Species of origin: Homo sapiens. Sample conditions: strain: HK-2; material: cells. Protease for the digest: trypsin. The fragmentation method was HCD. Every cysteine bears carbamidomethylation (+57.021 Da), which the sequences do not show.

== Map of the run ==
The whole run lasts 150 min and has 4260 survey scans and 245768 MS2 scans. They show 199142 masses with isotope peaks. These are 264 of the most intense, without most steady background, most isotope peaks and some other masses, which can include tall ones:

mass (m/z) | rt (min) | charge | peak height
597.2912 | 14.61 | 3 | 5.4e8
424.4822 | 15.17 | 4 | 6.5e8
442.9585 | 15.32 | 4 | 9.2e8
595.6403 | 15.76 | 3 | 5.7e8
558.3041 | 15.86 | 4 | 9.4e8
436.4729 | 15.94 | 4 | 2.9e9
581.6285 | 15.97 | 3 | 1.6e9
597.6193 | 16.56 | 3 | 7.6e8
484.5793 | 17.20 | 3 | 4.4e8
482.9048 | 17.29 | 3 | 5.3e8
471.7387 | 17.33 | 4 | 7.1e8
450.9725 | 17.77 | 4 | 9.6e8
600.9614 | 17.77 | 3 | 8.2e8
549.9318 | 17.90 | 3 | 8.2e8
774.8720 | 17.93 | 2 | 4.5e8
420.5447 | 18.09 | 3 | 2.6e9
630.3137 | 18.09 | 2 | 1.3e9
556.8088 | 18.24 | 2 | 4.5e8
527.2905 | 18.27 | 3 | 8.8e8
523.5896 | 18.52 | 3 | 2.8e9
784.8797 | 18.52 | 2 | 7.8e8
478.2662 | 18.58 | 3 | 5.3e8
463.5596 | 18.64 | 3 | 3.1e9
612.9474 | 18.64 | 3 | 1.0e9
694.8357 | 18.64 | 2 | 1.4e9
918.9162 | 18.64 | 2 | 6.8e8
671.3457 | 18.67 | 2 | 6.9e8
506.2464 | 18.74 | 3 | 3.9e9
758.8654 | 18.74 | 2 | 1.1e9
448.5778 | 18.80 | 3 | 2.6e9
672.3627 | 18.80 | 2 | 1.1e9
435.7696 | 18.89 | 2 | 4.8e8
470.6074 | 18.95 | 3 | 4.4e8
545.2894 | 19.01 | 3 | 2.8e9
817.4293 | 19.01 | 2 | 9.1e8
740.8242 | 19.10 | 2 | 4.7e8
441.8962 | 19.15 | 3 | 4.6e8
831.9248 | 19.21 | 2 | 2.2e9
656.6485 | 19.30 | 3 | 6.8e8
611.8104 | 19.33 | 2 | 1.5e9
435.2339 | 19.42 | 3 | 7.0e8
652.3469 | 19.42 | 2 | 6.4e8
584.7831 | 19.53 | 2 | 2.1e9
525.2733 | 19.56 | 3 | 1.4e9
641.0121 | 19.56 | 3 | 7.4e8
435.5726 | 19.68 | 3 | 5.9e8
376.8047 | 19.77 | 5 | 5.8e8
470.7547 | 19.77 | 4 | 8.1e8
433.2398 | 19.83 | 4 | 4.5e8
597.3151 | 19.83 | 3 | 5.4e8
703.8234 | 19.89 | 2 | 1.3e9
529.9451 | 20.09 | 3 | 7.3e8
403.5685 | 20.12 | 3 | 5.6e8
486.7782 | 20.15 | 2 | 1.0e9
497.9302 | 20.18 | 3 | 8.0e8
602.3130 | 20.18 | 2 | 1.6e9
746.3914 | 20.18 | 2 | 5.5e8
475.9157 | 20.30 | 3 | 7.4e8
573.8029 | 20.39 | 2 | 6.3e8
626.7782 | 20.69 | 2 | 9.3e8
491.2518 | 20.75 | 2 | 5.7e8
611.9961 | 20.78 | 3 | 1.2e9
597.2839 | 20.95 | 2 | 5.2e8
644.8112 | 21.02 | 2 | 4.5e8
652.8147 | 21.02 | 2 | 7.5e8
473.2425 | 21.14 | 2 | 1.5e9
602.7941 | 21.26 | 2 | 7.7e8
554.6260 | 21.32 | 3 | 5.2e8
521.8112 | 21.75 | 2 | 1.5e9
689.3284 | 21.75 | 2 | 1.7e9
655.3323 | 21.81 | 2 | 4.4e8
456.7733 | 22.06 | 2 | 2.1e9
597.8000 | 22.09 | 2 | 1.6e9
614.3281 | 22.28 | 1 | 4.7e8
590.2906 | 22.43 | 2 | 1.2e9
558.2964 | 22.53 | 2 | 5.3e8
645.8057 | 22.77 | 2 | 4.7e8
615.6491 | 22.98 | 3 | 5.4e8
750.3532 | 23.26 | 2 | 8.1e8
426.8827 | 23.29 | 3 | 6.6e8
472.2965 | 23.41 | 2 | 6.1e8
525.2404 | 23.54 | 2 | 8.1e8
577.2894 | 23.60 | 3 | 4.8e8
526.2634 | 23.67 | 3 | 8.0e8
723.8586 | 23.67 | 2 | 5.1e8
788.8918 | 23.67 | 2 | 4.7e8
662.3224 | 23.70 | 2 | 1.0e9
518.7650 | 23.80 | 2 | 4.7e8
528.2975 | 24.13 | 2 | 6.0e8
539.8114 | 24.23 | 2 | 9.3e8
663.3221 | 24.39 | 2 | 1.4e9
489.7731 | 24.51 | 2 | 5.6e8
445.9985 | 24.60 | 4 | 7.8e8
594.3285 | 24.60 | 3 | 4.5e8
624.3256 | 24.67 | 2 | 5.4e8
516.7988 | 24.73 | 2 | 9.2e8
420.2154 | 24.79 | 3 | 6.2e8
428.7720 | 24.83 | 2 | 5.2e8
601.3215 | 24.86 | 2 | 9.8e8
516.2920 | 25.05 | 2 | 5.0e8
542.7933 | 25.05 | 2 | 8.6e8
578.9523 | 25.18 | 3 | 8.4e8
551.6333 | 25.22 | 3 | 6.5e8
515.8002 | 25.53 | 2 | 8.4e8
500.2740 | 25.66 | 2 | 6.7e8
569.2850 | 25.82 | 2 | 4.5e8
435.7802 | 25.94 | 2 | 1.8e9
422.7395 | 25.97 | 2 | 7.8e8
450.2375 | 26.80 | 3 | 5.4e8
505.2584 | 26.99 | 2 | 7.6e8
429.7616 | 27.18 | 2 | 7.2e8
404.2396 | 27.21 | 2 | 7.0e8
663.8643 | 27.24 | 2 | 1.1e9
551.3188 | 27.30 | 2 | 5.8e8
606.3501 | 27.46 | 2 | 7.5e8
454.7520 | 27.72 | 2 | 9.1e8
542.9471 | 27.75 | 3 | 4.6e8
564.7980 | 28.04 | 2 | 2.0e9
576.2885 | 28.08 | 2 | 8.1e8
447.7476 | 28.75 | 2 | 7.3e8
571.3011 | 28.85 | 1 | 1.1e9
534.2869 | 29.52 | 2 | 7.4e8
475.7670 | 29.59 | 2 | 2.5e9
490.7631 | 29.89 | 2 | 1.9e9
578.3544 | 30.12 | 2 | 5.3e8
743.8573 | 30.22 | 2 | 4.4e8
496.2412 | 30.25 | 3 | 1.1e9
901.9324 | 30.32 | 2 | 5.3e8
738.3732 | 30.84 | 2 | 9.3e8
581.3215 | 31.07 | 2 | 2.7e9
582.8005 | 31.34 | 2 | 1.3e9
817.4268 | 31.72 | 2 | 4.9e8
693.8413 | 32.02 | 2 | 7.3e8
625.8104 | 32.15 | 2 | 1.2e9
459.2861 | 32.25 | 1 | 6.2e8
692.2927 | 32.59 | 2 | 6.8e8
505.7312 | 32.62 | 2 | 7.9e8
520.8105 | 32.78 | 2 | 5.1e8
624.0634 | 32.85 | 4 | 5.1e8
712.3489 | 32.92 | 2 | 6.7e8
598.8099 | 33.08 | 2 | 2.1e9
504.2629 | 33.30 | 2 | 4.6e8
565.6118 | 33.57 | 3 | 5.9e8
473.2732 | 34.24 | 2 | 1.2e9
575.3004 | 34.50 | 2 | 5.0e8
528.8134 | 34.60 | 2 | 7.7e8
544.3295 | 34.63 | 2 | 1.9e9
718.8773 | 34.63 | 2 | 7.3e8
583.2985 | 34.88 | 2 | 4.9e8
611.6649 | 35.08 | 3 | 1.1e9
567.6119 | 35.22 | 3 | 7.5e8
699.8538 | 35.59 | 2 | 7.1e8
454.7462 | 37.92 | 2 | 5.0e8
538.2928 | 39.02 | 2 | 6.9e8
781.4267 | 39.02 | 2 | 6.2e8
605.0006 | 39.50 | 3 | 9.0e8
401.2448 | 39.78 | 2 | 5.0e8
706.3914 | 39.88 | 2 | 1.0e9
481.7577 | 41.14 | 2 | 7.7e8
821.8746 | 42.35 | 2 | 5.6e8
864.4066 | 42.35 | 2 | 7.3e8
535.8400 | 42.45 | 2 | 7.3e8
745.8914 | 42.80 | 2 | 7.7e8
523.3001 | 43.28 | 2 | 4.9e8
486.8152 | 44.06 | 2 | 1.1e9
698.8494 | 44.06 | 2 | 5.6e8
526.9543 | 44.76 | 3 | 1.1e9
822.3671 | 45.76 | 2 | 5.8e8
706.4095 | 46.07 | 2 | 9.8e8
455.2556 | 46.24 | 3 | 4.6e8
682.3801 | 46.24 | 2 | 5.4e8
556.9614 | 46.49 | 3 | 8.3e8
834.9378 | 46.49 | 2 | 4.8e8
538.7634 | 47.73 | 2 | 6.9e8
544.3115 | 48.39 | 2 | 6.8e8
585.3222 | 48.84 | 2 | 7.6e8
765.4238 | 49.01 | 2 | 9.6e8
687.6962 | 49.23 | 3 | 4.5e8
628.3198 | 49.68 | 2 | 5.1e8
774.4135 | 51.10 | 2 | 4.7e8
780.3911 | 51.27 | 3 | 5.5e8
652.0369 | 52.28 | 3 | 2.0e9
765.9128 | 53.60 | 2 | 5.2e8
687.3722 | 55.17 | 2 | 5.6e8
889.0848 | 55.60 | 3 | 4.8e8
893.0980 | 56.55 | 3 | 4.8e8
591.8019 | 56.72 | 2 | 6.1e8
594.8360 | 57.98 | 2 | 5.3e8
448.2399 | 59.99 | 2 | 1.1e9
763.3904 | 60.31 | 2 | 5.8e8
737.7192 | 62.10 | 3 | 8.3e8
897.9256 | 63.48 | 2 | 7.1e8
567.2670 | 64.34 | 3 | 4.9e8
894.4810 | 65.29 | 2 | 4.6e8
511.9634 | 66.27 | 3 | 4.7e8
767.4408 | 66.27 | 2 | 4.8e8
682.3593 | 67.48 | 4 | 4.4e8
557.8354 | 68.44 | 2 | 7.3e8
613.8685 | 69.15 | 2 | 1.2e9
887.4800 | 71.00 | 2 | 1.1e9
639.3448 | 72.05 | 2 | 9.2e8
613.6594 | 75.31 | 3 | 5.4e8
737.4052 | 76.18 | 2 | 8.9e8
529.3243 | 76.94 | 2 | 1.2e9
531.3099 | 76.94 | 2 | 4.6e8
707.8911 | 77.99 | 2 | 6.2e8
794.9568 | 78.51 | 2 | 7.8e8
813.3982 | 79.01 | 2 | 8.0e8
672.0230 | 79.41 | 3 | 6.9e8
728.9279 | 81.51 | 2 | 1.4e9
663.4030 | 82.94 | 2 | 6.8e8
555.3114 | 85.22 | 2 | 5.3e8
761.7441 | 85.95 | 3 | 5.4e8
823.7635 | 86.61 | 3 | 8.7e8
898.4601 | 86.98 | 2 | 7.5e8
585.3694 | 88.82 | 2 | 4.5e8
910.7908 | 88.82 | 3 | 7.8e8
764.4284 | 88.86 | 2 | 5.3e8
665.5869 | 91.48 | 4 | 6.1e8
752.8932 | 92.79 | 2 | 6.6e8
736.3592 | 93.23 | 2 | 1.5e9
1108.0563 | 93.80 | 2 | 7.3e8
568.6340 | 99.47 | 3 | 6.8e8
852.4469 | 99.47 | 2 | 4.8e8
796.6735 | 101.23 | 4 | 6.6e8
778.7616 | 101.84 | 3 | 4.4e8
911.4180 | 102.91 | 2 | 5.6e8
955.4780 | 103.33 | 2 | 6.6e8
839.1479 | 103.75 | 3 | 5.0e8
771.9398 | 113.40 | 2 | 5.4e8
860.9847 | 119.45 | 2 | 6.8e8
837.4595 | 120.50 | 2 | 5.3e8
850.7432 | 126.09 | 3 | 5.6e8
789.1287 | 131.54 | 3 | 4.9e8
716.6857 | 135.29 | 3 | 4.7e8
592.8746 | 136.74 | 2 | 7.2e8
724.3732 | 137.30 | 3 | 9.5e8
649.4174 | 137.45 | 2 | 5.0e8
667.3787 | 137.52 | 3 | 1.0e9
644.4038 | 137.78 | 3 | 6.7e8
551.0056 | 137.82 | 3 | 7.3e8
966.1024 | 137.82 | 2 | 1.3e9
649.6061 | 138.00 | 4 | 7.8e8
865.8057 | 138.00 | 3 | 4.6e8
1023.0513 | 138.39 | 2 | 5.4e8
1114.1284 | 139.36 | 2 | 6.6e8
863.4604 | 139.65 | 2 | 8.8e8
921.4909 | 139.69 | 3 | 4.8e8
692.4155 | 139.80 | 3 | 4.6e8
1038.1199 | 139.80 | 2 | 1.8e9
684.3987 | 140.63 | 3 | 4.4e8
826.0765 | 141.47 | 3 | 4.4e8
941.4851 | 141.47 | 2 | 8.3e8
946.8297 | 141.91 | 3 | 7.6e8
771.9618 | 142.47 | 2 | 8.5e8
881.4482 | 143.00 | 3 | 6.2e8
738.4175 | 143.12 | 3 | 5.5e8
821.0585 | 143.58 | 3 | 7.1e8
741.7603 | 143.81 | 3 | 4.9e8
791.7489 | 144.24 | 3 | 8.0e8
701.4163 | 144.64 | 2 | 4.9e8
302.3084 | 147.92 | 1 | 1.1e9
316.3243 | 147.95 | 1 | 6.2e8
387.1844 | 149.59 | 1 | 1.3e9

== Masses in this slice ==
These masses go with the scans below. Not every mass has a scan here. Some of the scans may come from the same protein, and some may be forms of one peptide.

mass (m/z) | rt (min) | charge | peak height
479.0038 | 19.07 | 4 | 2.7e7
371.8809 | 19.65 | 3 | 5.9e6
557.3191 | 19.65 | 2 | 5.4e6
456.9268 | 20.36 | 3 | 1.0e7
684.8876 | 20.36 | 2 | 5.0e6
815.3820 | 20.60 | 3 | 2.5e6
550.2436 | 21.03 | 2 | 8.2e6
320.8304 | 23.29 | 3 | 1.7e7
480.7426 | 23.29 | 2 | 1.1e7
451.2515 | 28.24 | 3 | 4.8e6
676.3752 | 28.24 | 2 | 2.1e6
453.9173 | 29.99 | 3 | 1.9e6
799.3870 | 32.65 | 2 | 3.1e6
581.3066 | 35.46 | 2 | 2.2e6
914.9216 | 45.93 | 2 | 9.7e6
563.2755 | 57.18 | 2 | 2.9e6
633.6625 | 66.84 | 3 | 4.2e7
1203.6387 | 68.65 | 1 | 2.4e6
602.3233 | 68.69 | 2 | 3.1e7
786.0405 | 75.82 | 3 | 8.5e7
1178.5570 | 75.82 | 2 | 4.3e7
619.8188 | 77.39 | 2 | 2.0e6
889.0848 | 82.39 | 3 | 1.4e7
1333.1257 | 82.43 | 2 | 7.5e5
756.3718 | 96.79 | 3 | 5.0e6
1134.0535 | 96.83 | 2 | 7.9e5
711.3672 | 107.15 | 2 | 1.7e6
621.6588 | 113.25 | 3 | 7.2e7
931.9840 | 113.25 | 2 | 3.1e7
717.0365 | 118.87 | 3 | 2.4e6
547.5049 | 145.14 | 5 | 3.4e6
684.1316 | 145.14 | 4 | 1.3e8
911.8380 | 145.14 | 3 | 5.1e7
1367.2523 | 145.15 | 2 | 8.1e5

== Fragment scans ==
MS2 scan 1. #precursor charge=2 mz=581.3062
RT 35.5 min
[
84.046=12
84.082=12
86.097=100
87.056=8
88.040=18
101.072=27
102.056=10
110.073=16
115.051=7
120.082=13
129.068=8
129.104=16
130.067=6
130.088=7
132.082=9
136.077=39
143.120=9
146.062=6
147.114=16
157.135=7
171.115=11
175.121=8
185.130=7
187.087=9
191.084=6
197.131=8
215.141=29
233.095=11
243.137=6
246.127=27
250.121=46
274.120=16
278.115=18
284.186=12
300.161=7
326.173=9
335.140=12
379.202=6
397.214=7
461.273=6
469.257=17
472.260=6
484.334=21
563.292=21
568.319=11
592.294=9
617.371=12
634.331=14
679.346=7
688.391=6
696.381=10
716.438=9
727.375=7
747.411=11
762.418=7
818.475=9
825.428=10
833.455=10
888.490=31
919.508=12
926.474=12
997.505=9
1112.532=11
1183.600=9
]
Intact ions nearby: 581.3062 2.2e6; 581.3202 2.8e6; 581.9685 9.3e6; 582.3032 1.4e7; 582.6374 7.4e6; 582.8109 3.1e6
Peptide candidates: {"SWGDVGVGGSLK": "85%"}
Peak annotations:
84.082	imm K-NH3
86.097	imm L/I
88.040	imm D
129.104	y1-H2O
130.088	y1-NH3
147.114	y1
246.127	a2
274.120	b2
461.273	y5
617.371	y7
716.438	y8
888.490	y10

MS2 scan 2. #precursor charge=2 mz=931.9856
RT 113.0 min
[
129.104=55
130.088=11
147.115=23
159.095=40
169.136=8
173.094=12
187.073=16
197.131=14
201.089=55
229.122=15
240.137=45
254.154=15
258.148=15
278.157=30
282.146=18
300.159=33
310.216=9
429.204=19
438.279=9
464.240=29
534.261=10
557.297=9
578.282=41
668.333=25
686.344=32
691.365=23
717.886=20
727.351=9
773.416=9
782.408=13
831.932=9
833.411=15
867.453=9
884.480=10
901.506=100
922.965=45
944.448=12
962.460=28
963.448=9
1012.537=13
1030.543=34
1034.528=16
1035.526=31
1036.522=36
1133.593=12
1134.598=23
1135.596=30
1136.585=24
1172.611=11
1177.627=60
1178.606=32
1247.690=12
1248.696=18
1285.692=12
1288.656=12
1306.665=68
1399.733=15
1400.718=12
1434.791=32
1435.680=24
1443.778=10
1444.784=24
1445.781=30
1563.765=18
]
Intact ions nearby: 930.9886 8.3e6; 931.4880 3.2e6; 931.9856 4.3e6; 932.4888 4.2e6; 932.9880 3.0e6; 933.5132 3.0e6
Peptide candidates: {"EAVEKEFEPLLNWMK": "99%"}
Peak annotations:
129.104	y1-H2O
130.088	y1-NH3
147.115	y1
159.095	imm W
173.094	a2
201.089	b2
229.122	internal-VE
240.137	internal-EK-H2O
258.148	internal-EK
278.157	y2
282.146	b3-H2O
300.159	b3
429.204	b4
438.279	internal-PLLN
464.240	y3
534.261	internal-EKEF
557.297	b5
578.282	y4
668.333	b6-H2O
686.344	b6
691.365	y5
717.886	y11++
782.408	y12++
831.932	y13++
833.411	b7
867.453	y14++
884.480	y7-NH3
901.506	y7
922.965	prec-H2O++
944.448	b8-H2O
962.460	b8
1012.537	y8-H2O
1030.543	y8
1172.611	b10
1177.627	y9
1285.692	b11
1288.656	y10-H2O
1306.665	y10
1399.733	b12

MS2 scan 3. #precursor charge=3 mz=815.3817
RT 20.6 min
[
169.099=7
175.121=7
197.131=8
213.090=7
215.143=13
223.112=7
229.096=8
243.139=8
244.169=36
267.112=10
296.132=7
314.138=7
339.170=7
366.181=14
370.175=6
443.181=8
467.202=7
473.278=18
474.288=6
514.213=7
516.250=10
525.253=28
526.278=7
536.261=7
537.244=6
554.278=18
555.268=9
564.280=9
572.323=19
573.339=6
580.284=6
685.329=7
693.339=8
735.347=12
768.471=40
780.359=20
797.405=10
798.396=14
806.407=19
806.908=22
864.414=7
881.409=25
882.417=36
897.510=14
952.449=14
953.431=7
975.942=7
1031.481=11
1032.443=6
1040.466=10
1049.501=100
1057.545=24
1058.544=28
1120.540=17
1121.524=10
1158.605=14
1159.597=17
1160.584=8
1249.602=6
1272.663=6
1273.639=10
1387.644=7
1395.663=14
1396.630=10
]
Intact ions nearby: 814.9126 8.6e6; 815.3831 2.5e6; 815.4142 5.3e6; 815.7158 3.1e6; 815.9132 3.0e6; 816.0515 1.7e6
Peptide candidates: {"EHVPSGQFPDTEAPATSETSNSR": "99%"}
Peak annotations:
175.121	y1
223.112	b4-H2O++
267.112	b2
314.138	internal-PDT
366.181	b3
370.175	internal-PSGQ
443.181	internal-PDTE
516.250	y10-H2O++
525.253	y10++
564.280	y5
735.347	b7
780.359	y7
864.414	b8-H2O
881.409	y8
882.417	b8
952.449	y9
1031.481	y10-H2O
1049.501	y10
1120.540	y11

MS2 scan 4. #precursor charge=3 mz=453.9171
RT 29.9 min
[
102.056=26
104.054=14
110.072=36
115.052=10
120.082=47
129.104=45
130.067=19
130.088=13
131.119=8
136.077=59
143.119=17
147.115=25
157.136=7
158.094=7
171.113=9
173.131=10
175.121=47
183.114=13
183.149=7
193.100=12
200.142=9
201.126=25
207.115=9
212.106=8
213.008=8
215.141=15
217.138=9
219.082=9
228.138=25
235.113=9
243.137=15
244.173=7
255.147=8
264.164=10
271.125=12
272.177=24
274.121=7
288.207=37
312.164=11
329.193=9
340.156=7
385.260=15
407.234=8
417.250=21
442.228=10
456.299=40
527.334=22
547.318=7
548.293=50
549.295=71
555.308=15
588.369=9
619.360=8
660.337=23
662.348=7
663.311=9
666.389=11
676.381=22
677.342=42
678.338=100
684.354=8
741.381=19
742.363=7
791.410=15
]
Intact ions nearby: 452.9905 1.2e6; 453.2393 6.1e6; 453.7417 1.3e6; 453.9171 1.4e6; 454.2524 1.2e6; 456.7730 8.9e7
Peptide candidates: {"MRPGLEGYALPR": "99%"}
Peak annotations:
102.056	imm E
104.054	imm M
136.077	imm Y
158.094	y1-NH3
175.121	y1
255.147	y2-NH3
271.125	b2-NH3
272.177	y2
385.260	y3
442.228	b4
456.299	y4
555.308	b5
619.360	y5
676.381	y6
684.354	b6
741.381	b7

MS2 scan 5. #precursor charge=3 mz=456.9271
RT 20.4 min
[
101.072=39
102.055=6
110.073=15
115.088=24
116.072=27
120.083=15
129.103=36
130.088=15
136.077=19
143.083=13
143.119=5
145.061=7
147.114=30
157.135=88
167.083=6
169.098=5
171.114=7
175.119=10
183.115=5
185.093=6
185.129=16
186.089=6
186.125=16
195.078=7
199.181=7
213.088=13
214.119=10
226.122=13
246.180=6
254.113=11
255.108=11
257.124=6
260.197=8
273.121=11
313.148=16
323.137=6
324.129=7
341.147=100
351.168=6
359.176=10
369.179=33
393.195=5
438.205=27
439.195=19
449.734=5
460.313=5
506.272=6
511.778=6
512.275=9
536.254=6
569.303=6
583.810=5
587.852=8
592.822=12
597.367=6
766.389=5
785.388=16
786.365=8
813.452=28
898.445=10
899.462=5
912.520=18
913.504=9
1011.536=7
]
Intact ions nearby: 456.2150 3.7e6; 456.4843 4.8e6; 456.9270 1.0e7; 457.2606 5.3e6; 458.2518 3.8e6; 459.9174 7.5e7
Peptide candidates: {"AIGSQVSEHSIIK": "99%"}
Peak annotations:
101.072	imm Q
102.055	imm E
110.073	imm H
129.103	y1-H2O
130.088	y1-NH3
147.114	y1
157.135	a2
185.129	b2
255.108	internal-GSQ-H2O
260.197	y2
273.121	internal-GSQ
460.313	y4
511.778	y9-H2O++
512.275	y9-NH3++
583.810	y11-H2O++
592.822	y11++
597.367	y5
813.452	y7
912.520	y8

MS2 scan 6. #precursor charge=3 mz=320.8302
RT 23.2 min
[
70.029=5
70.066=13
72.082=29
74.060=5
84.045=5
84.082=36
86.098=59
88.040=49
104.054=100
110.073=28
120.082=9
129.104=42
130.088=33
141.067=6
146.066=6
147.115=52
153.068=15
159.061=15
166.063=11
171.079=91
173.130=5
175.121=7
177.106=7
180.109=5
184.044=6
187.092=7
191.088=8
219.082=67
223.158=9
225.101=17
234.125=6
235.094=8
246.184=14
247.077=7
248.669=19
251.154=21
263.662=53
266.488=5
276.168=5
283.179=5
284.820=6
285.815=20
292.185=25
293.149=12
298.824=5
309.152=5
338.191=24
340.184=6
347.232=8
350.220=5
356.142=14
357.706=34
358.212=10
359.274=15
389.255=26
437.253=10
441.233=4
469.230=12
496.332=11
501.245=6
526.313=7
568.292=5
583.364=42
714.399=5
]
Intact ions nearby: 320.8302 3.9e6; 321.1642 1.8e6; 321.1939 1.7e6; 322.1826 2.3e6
Peptide candidates: {"DMMSHLVK": "98%"}
Peak annotations:
72.082	imm V
74.060	y1++
84.082	imm K-NH3
86.098	imm L/I
88.040	a1
104.054	imm M
110.073	imm H
129.104	y1-H2O
130.088	y1-NH3
147.115	y1
219.082	a2
223.158	internal-HL-CO
225.101	internal-SH
246.184	y2
247.077	b2
248.669	y4++
251.154	internal-HL
283.179	y5-H2O++
292.185	y5++
356.142	internal-MSH
357.706	y6++
359.274	y3
437.253	internal-SHLV
469.230	internal-MSHL
496.332	y4
583.364	y5
714.399	y6

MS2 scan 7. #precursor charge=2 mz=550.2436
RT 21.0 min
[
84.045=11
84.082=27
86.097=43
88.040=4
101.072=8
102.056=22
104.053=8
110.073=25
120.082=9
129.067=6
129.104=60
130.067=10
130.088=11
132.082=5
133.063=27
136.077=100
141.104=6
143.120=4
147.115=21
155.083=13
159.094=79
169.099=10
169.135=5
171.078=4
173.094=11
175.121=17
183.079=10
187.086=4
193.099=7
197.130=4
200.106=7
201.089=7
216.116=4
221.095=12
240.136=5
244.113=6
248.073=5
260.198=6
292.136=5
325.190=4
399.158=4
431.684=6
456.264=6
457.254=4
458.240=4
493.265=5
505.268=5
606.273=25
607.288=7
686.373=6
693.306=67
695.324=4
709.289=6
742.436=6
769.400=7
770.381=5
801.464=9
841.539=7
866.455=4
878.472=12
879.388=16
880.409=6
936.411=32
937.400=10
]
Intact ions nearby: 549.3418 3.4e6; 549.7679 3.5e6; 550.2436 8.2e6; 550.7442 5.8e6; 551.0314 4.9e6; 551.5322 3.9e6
Peptide candidates: {"YGWSGNMER": "99%"}
Peak annotations:
84.045	imm E-H2O
102.056	imm E
104.053	imm M
136.077	imm Y
159.094	imm W
175.121	y1
193.099	a2
221.095	b2
431.684	y7-NH3++
606.273	y5
693.306	y6
879.388	y7
936.411	y8

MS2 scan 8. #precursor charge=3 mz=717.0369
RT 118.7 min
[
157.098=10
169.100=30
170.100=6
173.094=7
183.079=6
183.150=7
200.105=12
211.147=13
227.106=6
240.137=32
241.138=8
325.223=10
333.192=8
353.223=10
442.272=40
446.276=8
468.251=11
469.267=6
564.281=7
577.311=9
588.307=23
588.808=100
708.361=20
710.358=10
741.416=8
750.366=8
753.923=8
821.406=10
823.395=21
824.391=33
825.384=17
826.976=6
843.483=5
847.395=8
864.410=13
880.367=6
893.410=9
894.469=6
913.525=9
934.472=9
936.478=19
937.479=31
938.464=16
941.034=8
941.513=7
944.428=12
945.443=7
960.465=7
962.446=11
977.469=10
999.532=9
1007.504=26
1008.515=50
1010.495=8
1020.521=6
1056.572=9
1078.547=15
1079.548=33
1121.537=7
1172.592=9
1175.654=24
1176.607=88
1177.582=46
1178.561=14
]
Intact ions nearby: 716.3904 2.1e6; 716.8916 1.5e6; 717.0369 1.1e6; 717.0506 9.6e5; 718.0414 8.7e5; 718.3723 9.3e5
Peptide candidates: {"EAVEKEFEPLLNWMK(carb)DK": "20%", "EAVEKEFEPLLNWMKDK(carb)": "15%"}
These differ only in where the modification sits.
Peak annotations, taking the likeliest candidate:
173.094	a2
183.079	b2-H2O
564.281	y4
750.366	y5
864.410	y6
944.428	b8-H2O
960.465	y7-NH3
962.446	b8
977.469	y7
1010.495	y16++
1172.592	b10

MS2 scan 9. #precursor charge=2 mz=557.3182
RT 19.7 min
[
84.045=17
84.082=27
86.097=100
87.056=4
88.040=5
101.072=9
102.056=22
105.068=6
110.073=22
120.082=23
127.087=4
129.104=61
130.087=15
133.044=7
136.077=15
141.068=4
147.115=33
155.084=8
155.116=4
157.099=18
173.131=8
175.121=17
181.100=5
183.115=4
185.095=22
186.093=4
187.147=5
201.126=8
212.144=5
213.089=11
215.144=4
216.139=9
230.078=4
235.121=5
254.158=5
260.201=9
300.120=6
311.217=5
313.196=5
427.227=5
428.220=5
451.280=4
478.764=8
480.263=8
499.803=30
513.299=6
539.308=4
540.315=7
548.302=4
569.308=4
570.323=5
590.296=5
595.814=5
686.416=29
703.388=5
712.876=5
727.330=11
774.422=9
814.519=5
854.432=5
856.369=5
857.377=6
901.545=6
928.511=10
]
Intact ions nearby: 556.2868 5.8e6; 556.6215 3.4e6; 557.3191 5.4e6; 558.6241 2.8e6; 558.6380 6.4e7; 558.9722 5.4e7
Peptide candidates: {"DPSKPESILK": "99%"}
Peak annotations:
84.045	imm E-H2O
84.082	imm K-NH3
86.097	imm L/I
88.040	a1
102.056	imm E
129.104	y1-H2O
130.087	y1-NH3
147.115	y1
185.095	a2
213.089	b2
260.201	y2
300.120	b3
428.220	b4
451.280	y8++
499.803	y9++
548.302	prec-H2O++
686.416	y6
814.519	y7
854.432	b8
901.545	y8

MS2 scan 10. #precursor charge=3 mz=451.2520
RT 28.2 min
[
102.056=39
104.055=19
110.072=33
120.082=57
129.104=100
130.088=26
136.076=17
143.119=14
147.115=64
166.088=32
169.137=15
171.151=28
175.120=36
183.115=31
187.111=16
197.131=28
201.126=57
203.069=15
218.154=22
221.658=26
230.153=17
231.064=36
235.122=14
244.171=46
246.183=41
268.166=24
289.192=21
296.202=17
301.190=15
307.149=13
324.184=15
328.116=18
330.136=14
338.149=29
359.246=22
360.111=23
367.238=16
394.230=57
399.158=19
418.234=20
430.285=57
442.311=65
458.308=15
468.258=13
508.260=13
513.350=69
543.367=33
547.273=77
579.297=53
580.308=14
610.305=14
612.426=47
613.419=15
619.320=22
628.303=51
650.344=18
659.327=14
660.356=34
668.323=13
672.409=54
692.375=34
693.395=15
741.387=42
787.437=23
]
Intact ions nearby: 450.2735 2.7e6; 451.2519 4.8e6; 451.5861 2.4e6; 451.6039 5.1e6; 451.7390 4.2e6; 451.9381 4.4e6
Peptide candidates: {"AEHLQLLEEAAK": "99%"}
Peak annotations:
102.056	imm E
110.072	imm H
129.104	y1-H2O
130.088	y1-NH3
147.115	y1
201.126	y2-NH3
218.154	y2
289.192	y3
338.149	b3
394.230	b7-H2O++
418.234	y4
508.260	internal-EHLQ
547.273	y5
579.297	b5
660.356	y6
692.375	b6
787.437	b7-H2O

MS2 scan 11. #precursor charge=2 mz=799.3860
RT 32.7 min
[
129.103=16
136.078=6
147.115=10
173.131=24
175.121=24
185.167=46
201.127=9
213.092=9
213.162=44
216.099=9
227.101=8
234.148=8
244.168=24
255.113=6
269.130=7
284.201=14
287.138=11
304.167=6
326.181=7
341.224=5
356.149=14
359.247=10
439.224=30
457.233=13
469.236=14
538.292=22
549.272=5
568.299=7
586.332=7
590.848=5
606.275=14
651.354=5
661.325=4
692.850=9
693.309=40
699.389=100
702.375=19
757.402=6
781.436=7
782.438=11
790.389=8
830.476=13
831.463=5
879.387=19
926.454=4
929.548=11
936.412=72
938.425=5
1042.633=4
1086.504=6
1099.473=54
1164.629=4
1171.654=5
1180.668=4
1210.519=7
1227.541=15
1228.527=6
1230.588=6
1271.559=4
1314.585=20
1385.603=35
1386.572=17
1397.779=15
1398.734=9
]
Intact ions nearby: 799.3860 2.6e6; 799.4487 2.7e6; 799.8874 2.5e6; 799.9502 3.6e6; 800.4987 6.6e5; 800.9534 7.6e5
Against scan 7, this peptide measures about 498.28 Da heavier. Shared peaks include scan 7's y1, y5, y6, y7 and y8.
Peptide candidates: {"LVASQYGWSGNMER": "99%"}
Peak annotations:
136.078	imm Y
175.121	y1
185.167	a2
213.162	b2
216.099	internal-SQ
284.201	b3
287.138	y2-NH3
304.167	y2
606.275	y5
693.309	y6
790.389	prec-H2O++
879.387	y7
936.412	y8
1099.473	y9
1210.519	y10-NH3
1227.541	y10
1314.585	y11
1385.603	y12

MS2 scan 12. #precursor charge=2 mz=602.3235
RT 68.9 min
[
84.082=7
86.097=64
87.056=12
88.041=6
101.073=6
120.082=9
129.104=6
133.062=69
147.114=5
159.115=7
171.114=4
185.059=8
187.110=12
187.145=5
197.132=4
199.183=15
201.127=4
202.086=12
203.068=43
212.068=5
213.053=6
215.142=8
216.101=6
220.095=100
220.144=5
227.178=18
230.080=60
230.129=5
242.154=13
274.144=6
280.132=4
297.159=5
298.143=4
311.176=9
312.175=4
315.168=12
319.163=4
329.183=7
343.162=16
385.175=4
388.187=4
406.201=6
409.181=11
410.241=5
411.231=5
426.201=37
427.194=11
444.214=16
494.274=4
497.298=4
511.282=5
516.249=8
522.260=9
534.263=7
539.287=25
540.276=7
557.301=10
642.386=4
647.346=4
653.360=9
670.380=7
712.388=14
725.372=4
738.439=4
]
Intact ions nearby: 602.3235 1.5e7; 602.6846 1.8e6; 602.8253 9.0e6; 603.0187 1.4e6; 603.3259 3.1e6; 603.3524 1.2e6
Peptide candidates: {"DNITLLQSVSN": "99%"}
Peak annotations:
86.097	imm L/I
87.056	imm N
88.041	a1
101.073	imm Q
133.062	y1
159.115	internal-SV-CO
187.110	internal-SV
187.145	internal-IT-CO
197.132	internal-IT-H2O
199.183	internal-LL-CO
202.086	a2
203.068	y2-NH3
212.068	b2-H2O
213.053	b2-NH3
215.142	internal-IT
216.101	internal-QS
220.095	y2
227.178	internal-LL
230.080	b2
242.154	internal-LQ
274.144	internal-SVS
311.176	internal-NIT-H2O
315.168	a3
319.163	y3
329.183	internal-NIT
343.162	b3
388.187	y4-H2O
406.201	y4
426.201	b4-H2O
427.194	b4-NH3
444.214	b4
516.249	y5-H2O
534.263	y5
539.287	b5-H2O
540.276	b5-NH3
557.301	b5
642.386	a6
647.346	y6
653.360	b6-NH3
670.380	b6

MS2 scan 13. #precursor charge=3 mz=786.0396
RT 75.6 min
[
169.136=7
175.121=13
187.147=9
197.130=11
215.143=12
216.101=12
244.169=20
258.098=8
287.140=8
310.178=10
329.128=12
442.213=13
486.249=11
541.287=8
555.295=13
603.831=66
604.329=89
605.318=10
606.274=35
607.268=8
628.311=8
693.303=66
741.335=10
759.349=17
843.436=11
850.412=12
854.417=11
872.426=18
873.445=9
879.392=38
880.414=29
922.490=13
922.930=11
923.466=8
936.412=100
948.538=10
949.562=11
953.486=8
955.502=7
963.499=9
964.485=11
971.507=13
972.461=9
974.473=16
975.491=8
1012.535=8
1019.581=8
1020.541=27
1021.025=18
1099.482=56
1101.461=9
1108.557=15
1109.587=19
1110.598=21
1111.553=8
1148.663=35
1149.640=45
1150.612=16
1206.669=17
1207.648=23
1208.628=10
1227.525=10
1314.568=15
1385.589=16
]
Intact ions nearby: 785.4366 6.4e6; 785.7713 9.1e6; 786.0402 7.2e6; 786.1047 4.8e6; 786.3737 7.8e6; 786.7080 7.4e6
Against scan 11, this peptide measures about 758.34 Da heavier. Recurring here: that scan's y5, y6, y7, y8, y9, y10, y11 and y12. Moved by the same mass: scan 11's b2 to 971.507 (b9 here).
Peptide candidates: {"LTESPCALVASQYGWSGNMER": "99%"}
Peak annotations:
175.121	y1
187.147	a2
197.130	b2-H2O
215.143	b2
287.140	y2-NH3
541.287	internal-PCALV
606.274	y5
693.303	y6
741.335	b7-H2O
759.349	b7
854.417	b8-H2O
872.426	b8
879.392	y7
936.412	y8
953.486	b9-H2O
971.507	b9
1099.482	y9
1111.553	b11-H2O
1227.525	y10
1314.568	y11
1385.589	y12

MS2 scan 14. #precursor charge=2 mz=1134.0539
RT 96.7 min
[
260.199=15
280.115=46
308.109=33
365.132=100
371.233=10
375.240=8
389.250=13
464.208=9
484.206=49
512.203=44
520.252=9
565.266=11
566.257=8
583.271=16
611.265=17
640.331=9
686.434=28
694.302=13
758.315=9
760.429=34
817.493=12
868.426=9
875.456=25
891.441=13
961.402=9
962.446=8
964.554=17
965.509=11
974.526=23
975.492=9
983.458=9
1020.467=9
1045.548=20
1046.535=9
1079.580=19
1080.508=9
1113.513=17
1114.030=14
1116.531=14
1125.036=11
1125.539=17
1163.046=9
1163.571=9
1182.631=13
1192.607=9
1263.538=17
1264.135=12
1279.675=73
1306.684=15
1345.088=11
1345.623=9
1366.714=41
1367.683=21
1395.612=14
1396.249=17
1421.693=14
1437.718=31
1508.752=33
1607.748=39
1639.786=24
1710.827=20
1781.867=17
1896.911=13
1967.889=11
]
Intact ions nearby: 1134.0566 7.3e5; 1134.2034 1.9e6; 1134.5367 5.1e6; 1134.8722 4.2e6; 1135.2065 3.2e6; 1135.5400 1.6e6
Peptide candidates: {"WDETKGEDNIDFMPTILSR": "90%"}
Peak annotations:
375.240	y3
868.426	y15++
961.402	b8
1125.036	prec-H2O++
1125.539	prec-NH3++
1306.684	y11
1421.693	y12
1607.748	y14
Apparently also in the isolation window: CFGFVTYSNVEEADAAMAASPHAVDGNTVELK/3 at m/z 1134.20, with b5 611.265, y10 1045.548, y14 1437.718, y18 1781.867, y19 1896.911

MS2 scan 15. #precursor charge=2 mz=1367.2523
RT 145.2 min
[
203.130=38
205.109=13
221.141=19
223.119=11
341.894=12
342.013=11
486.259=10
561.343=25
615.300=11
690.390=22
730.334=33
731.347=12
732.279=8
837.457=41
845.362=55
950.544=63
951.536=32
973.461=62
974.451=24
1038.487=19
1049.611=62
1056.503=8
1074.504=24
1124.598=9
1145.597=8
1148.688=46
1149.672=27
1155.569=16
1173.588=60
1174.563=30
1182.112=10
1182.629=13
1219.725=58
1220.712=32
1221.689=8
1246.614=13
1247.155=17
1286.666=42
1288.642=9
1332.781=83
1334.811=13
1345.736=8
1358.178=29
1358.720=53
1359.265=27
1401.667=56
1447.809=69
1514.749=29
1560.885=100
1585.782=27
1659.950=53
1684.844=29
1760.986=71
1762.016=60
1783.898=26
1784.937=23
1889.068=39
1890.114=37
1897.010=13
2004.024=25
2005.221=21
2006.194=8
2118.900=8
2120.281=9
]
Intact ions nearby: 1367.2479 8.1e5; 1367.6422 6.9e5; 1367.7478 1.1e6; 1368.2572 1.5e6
Peptide candidates: {"IKEDEDDKTVLDLAVVLFETATLR": "99%"}
Peak annotations:
486.259	b4
561.343	y5
615.300	b5
690.390	y6
730.334	b6
837.457	y7
845.362	b7
950.544	y8
973.461	b8
1049.611	y9
1056.503	b9-H2O
1074.504	b9
1124.598	y20++
1148.688	y10
1155.569	b10-H2O
1173.588	y21-NH3++
1182.112	y21++
1219.725	y11
1286.666	b11
1332.781	y12
1358.720	prec-NH3++
1401.667	b12
1447.809	y13
1514.749	b13
1560.885	y14
1585.782	b14
1659.950	y15
1684.844	b15
1760.986	y16
1783.898	b16
1897.010	b17

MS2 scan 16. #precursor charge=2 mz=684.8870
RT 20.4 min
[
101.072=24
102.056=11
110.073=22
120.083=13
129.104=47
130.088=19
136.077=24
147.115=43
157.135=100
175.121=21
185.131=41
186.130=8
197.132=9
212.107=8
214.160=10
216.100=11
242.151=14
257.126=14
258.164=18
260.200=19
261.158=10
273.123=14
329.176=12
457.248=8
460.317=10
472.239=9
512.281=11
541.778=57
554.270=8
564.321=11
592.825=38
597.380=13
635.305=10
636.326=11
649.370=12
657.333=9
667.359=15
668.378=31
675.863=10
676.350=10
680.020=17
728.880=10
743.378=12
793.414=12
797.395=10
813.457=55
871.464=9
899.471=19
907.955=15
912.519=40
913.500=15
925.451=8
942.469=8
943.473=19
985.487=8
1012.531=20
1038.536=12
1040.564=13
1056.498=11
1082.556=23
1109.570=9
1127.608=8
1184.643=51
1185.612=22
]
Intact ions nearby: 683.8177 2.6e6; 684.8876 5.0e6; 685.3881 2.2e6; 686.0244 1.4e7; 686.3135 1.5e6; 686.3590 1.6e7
The same neutral mass as scan 5, in a different charge state and at about the same time. The peaks in common include scan 5's b2, y1, y2, y4, y5, y7, y8 and y11++.
Peptide candidates: {"AIGSQVSEHSIIK": "99%"}
Peak annotations:
101.072	imm Q
102.056	imm E
110.073	imm H
129.104	y1-H2O
130.088	y1-NH3
147.115	y1
157.135	a2
185.131	b2
214.160	a3
216.100	internal-SQ
242.151	b3
260.200	y2
273.123	internal-GSQ
457.248	b5
460.317	y4
512.281	y9-NH3++
564.321	y10++
592.825	y11++
597.380	y5
649.370	y12++
813.457	y7
912.519	y8
1109.570	b11
1127.608	y10
1184.643	y11

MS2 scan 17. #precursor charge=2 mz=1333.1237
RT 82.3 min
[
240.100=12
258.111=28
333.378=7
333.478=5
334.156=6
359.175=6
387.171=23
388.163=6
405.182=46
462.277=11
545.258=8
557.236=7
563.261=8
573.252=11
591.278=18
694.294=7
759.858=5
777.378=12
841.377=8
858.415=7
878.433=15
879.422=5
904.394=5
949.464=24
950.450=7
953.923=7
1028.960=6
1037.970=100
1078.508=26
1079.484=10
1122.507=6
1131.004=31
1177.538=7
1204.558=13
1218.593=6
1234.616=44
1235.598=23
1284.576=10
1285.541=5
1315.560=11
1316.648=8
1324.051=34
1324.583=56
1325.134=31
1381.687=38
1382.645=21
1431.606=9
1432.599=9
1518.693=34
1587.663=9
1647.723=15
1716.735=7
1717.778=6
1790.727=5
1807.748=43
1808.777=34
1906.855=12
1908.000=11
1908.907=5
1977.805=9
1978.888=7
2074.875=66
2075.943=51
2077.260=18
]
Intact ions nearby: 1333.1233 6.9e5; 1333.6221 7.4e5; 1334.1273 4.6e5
Peptide candidates: {"EQFWPAVCEHFGVEATGEESSIR": "99%"}
Peak annotations:
240.100	b2-H2O
258.111	b2
334.156	internal-FW
387.171	b3-H2O
405.182	b3
557.236	internal-PAVCE
573.252	b4-H2O
694.294	internal-PAVCEH
759.858	y14++
777.378	y7
841.377	b7-NH3
858.415	b7
878.433	y8
904.394	y16++
949.464	y9
953.923	y17++
1028.960	b18-H2O++
1037.970	b18++
1078.508	y10
1122.507	y20-NH3++
1131.004	y20++
1204.558	y21++
1324.583	prec-NH3++
1431.606	b11
1432.599	b11 M+1
1518.693	y14
1716.735	b14
1906.855	y17
2074.875	b18

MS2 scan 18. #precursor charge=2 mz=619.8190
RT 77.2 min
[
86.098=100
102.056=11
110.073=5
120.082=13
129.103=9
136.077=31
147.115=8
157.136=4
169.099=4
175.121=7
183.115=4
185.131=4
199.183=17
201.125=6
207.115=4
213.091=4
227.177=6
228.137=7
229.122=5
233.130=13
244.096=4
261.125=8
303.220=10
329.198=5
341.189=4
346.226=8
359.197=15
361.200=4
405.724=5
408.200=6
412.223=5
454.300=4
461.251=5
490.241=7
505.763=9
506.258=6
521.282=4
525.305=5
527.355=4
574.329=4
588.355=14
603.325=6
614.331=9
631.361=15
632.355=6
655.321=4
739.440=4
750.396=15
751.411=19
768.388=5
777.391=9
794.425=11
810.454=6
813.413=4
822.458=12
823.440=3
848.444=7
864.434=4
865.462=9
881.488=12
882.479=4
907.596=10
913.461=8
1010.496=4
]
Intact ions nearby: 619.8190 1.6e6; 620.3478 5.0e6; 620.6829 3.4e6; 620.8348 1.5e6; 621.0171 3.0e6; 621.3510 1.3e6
Peptide candidates: {"LDPYFIMPDK": "99%"}
Peak annotations:
86.098	imm L/I
120.082	imm F
129.103	y1-H2O
136.077	imm Y
147.115	y1
201.125	a2
229.122	b2
341.189	y3-H2O
359.197	y3
408.200	internal-PYF
490.241	y4
505.763	y8++
521.282	internal-PYFI
603.325	y5
750.396	y6
913.461	y7

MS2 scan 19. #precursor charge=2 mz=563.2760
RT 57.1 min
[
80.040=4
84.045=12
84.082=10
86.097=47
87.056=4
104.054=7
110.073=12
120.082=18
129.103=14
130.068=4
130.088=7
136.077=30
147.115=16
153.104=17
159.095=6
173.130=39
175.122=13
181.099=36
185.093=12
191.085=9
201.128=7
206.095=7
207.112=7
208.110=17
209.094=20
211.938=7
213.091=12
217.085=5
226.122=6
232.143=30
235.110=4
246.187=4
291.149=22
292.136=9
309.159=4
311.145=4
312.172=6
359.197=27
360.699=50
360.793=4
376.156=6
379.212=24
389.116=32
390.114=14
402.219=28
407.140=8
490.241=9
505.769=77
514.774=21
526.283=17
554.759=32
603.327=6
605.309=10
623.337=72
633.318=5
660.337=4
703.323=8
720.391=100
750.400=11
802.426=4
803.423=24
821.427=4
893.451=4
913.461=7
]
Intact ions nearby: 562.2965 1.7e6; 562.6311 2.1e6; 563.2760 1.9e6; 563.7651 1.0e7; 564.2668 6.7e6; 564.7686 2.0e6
Against scan 18, this peptide measures about 113.09 Da lighter. Shared peaks include that scan's y1, y3, y4, y5, y6, y7 and y8++.
Peptide candidates: {"DPYFIMPDK": "90%"}
Peak annotations:
84.082	imm K-NH3
86.097	imm L/I
104.054	imm M
120.082	imm F
129.103	y1-H2O
130.088	y1-NH3
136.077	imm Y
147.115	y1
185.093	a2
213.091	b2
359.197	y3
376.156	b3
490.241	y4
505.769	y8++
554.759	prec-NH3++
603.327	y5
750.400	y6
913.461	y7

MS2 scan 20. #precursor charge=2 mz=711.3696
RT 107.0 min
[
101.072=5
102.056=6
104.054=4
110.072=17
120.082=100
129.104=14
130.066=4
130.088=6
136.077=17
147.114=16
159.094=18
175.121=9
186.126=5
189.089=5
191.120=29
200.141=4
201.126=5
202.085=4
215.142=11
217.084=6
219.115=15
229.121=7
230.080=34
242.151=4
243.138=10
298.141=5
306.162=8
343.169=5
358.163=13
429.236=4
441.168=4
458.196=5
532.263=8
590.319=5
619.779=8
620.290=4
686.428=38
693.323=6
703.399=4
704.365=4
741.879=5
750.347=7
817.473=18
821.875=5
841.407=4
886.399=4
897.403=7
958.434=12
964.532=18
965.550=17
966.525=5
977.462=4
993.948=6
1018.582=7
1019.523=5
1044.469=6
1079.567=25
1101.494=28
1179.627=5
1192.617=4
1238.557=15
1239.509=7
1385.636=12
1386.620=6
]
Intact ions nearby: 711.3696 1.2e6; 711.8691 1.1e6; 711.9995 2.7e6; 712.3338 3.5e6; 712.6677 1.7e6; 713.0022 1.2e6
Peptide candidates: {"DNIDFMPTILSR": "99%"}
Peak annotations:
104.054	imm M
120.082	imm F
175.121	y1
202.085	a2
230.080	b2
343.169	b3
441.168	b4-NH3
458.196	b4
686.428	y6
817.473	y7
964.532	y8
1079.567	y9

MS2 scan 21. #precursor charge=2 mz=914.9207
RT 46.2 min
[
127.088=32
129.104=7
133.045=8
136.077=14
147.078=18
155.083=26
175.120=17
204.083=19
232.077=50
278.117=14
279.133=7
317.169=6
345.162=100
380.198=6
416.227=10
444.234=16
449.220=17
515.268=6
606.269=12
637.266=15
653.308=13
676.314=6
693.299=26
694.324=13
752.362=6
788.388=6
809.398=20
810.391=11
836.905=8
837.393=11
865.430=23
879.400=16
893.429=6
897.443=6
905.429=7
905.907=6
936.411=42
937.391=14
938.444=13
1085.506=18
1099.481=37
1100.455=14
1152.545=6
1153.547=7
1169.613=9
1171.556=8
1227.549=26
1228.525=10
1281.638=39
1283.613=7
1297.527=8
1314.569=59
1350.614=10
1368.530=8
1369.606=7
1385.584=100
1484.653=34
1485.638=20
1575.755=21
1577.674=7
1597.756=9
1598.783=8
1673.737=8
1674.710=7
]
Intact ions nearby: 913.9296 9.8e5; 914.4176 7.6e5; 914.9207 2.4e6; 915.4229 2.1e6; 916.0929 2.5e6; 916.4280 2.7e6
Relative to scan 11, the neutral mass is about 231.07 Da heavier. Recurring here: that scan's y5, y6, y7, y8, y9, y10, y11 and y12. Moved by the same mass: that scan's b2 to 444.234 (b4 here), b3 to 515.268 (b5 here).
Peptide candidates: {"CALVASQYGWSGNMER": "99%"}
Peak annotations:
133.045	a1
136.077	imm Y
175.120	y1
204.083	a2
232.077	b2
317.169	a3
345.162	b3
444.234	b4
515.268	b5
606.269	y5
693.299	y6
865.430	a8
879.400	y7
893.429	b8
905.907	prec-H2O++
936.411	y8
1099.481	y9
1227.549	y10
1297.527	y11-NH3
1314.569	y11
1385.584	y12
1484.653	y13
1597.756	y14

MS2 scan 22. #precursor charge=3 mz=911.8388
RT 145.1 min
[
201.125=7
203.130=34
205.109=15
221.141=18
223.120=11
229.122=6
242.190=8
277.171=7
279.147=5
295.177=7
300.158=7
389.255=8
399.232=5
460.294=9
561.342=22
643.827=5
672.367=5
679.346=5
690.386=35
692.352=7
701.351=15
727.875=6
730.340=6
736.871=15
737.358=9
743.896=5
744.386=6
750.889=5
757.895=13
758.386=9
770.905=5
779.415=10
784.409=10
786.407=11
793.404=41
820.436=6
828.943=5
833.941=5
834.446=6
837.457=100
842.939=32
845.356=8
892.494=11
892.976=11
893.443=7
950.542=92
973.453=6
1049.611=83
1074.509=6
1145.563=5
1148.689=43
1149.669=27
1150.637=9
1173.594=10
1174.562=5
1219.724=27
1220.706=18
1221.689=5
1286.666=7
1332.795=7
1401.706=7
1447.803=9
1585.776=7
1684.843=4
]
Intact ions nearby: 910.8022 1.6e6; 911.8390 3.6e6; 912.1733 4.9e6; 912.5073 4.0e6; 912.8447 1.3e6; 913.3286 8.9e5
The same neutral mass as scan 15, in a different charge state and at about the same time. Shared peaks include that scan's y6, y7, y8, y9, y10, y11, y12 and y13.
Peptide candidates: {"IKEDEDDKTVLDLAVVLFETATLR": "99%"}
Peak annotations:
201.125	internal-TV
229.122	internal-LD
242.190	b2
300.158	internal-DLA
389.255	y3
399.232	internal-DLAV
460.294	y4
561.342	y5
643.827	b11++
672.367	y6-H2O
690.386	y6
692.352	b12-H2O++
701.351	b12++
730.340	b6
757.895	b13++
784.409	b14-H2O++
793.404	b14++
820.436	y7-NH3
833.941	b15-H2O++
834.446	b15-NH3++
837.457	y7
842.939	b15++
845.356	b7
892.494	b16++
950.542	y8
973.453	b8
1049.611	y9
1074.509	b9
1148.689	y10
1173.594	y21-NH3++
1219.724	y11
1286.666	b11
1332.795	y12
1401.706	b12
1447.803	y13
1585.776	b14
1684.843	b15

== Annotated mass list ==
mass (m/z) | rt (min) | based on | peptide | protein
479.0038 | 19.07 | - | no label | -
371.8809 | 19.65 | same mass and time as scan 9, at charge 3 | DPSKPESILK | MESD
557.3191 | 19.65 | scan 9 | DPSKPESILK | MESD
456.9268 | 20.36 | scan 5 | AIGSQVSEHSIIK | MCM5
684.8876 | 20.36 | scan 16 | AIGSQVSEHSIIK | MCM5
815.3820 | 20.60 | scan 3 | EHVPSGQFPDTEAPATSETSNSR | STBD1
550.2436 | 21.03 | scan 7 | YGWSGNMER | HSP90B1 (or a close relative)
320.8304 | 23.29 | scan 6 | DMMSHLVK | MCM5
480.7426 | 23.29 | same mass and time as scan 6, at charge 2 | DMMSHLVK | MCM5
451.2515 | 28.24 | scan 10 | AEHLQLLEEAAK | MCM5
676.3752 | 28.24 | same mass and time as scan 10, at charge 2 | AEHLQLLEEAAK | MCM5
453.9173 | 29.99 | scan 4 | MRPGLEGYALPR | MCM5
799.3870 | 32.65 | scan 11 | LVASQYGWSGNMER | HSP90B1 (or a close relative)
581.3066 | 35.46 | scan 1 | SWGDVGVGGSLK | STBD1
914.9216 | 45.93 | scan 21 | CALVASQYGWSGNMER | HSP90B1 (or a close relative)
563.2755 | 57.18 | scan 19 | DPYFIMPDK | MCM5
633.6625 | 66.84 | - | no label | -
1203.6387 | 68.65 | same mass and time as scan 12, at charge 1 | DNITLLQSVSN | SNRPE
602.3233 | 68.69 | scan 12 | DNITLLQSVSN | SNRPE
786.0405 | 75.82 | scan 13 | LTESPCALVASQYGWSGNMER | HSP90B1
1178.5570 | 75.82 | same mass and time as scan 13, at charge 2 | LTESPCALVASQYGWSGNMER | HSP90B1
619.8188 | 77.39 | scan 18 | LDPYFIMPDK | MCM5
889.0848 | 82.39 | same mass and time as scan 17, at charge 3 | EQFWPAVCEHFGVEATGEESSIR | POR
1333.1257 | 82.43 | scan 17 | EQFWPAVCEHFGVEATGEESSIR | POR
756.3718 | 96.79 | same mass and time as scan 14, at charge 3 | WDETKGEDNIDFMPTILSR | MCM5
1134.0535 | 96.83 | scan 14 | WDETKGEDNIDFMPTILSR | MCM5
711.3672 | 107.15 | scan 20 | DNIDFMPTILSR | MCM5
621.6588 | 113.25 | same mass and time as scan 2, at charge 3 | EAVEKEFEPLLNWMK | HSP90B1
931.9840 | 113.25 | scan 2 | EAVEKEFEPLLNWMK | HSP90B1
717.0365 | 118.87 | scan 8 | EAVEKEFEPLLNWMK(carb)DK (only a guess) | HSP90B1, if the peptide is right
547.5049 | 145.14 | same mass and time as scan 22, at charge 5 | IKEDEDDKTVLDLAVVLFETATLR | HSP90B1
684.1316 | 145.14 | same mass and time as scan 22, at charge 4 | IKEDEDDKTVLDLAVVLFETATLR | HSP90B1
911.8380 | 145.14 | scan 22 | IKEDEDDKTVLDLAVVLFETATLR | HSP90B1
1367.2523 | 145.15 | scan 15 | IKEDEDDKTVLDLAVVLFETATLR | HSP90B1

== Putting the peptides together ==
- Scans 1 and 3: 2 peptides of Starch-binding domain-containing protein 1 (STBD1, O95210). These scans cover residues 113-135 and 211-222 of its 358 residues.
- Scans 2, 7, 11, 13, 15, 21 and 22: 6 peptides of Endoplasmin (HSP90B1, P14625). These scans cover residues 609-623, 640-660 and 701-724 of its 803 residues. 3 of the peptides could also come from a close relative. Scan 8 may belong here too.
- Scans 4, 5, 6, 10, 14, 16, 18, 19 and 20: 8 peptides of DNA replication licensing factor MCM5 (MCM5, P33992). These scans cover residues 93-104, 143-150, 184-195, 209-218, 495-513 and 684-696 of its 734 residues.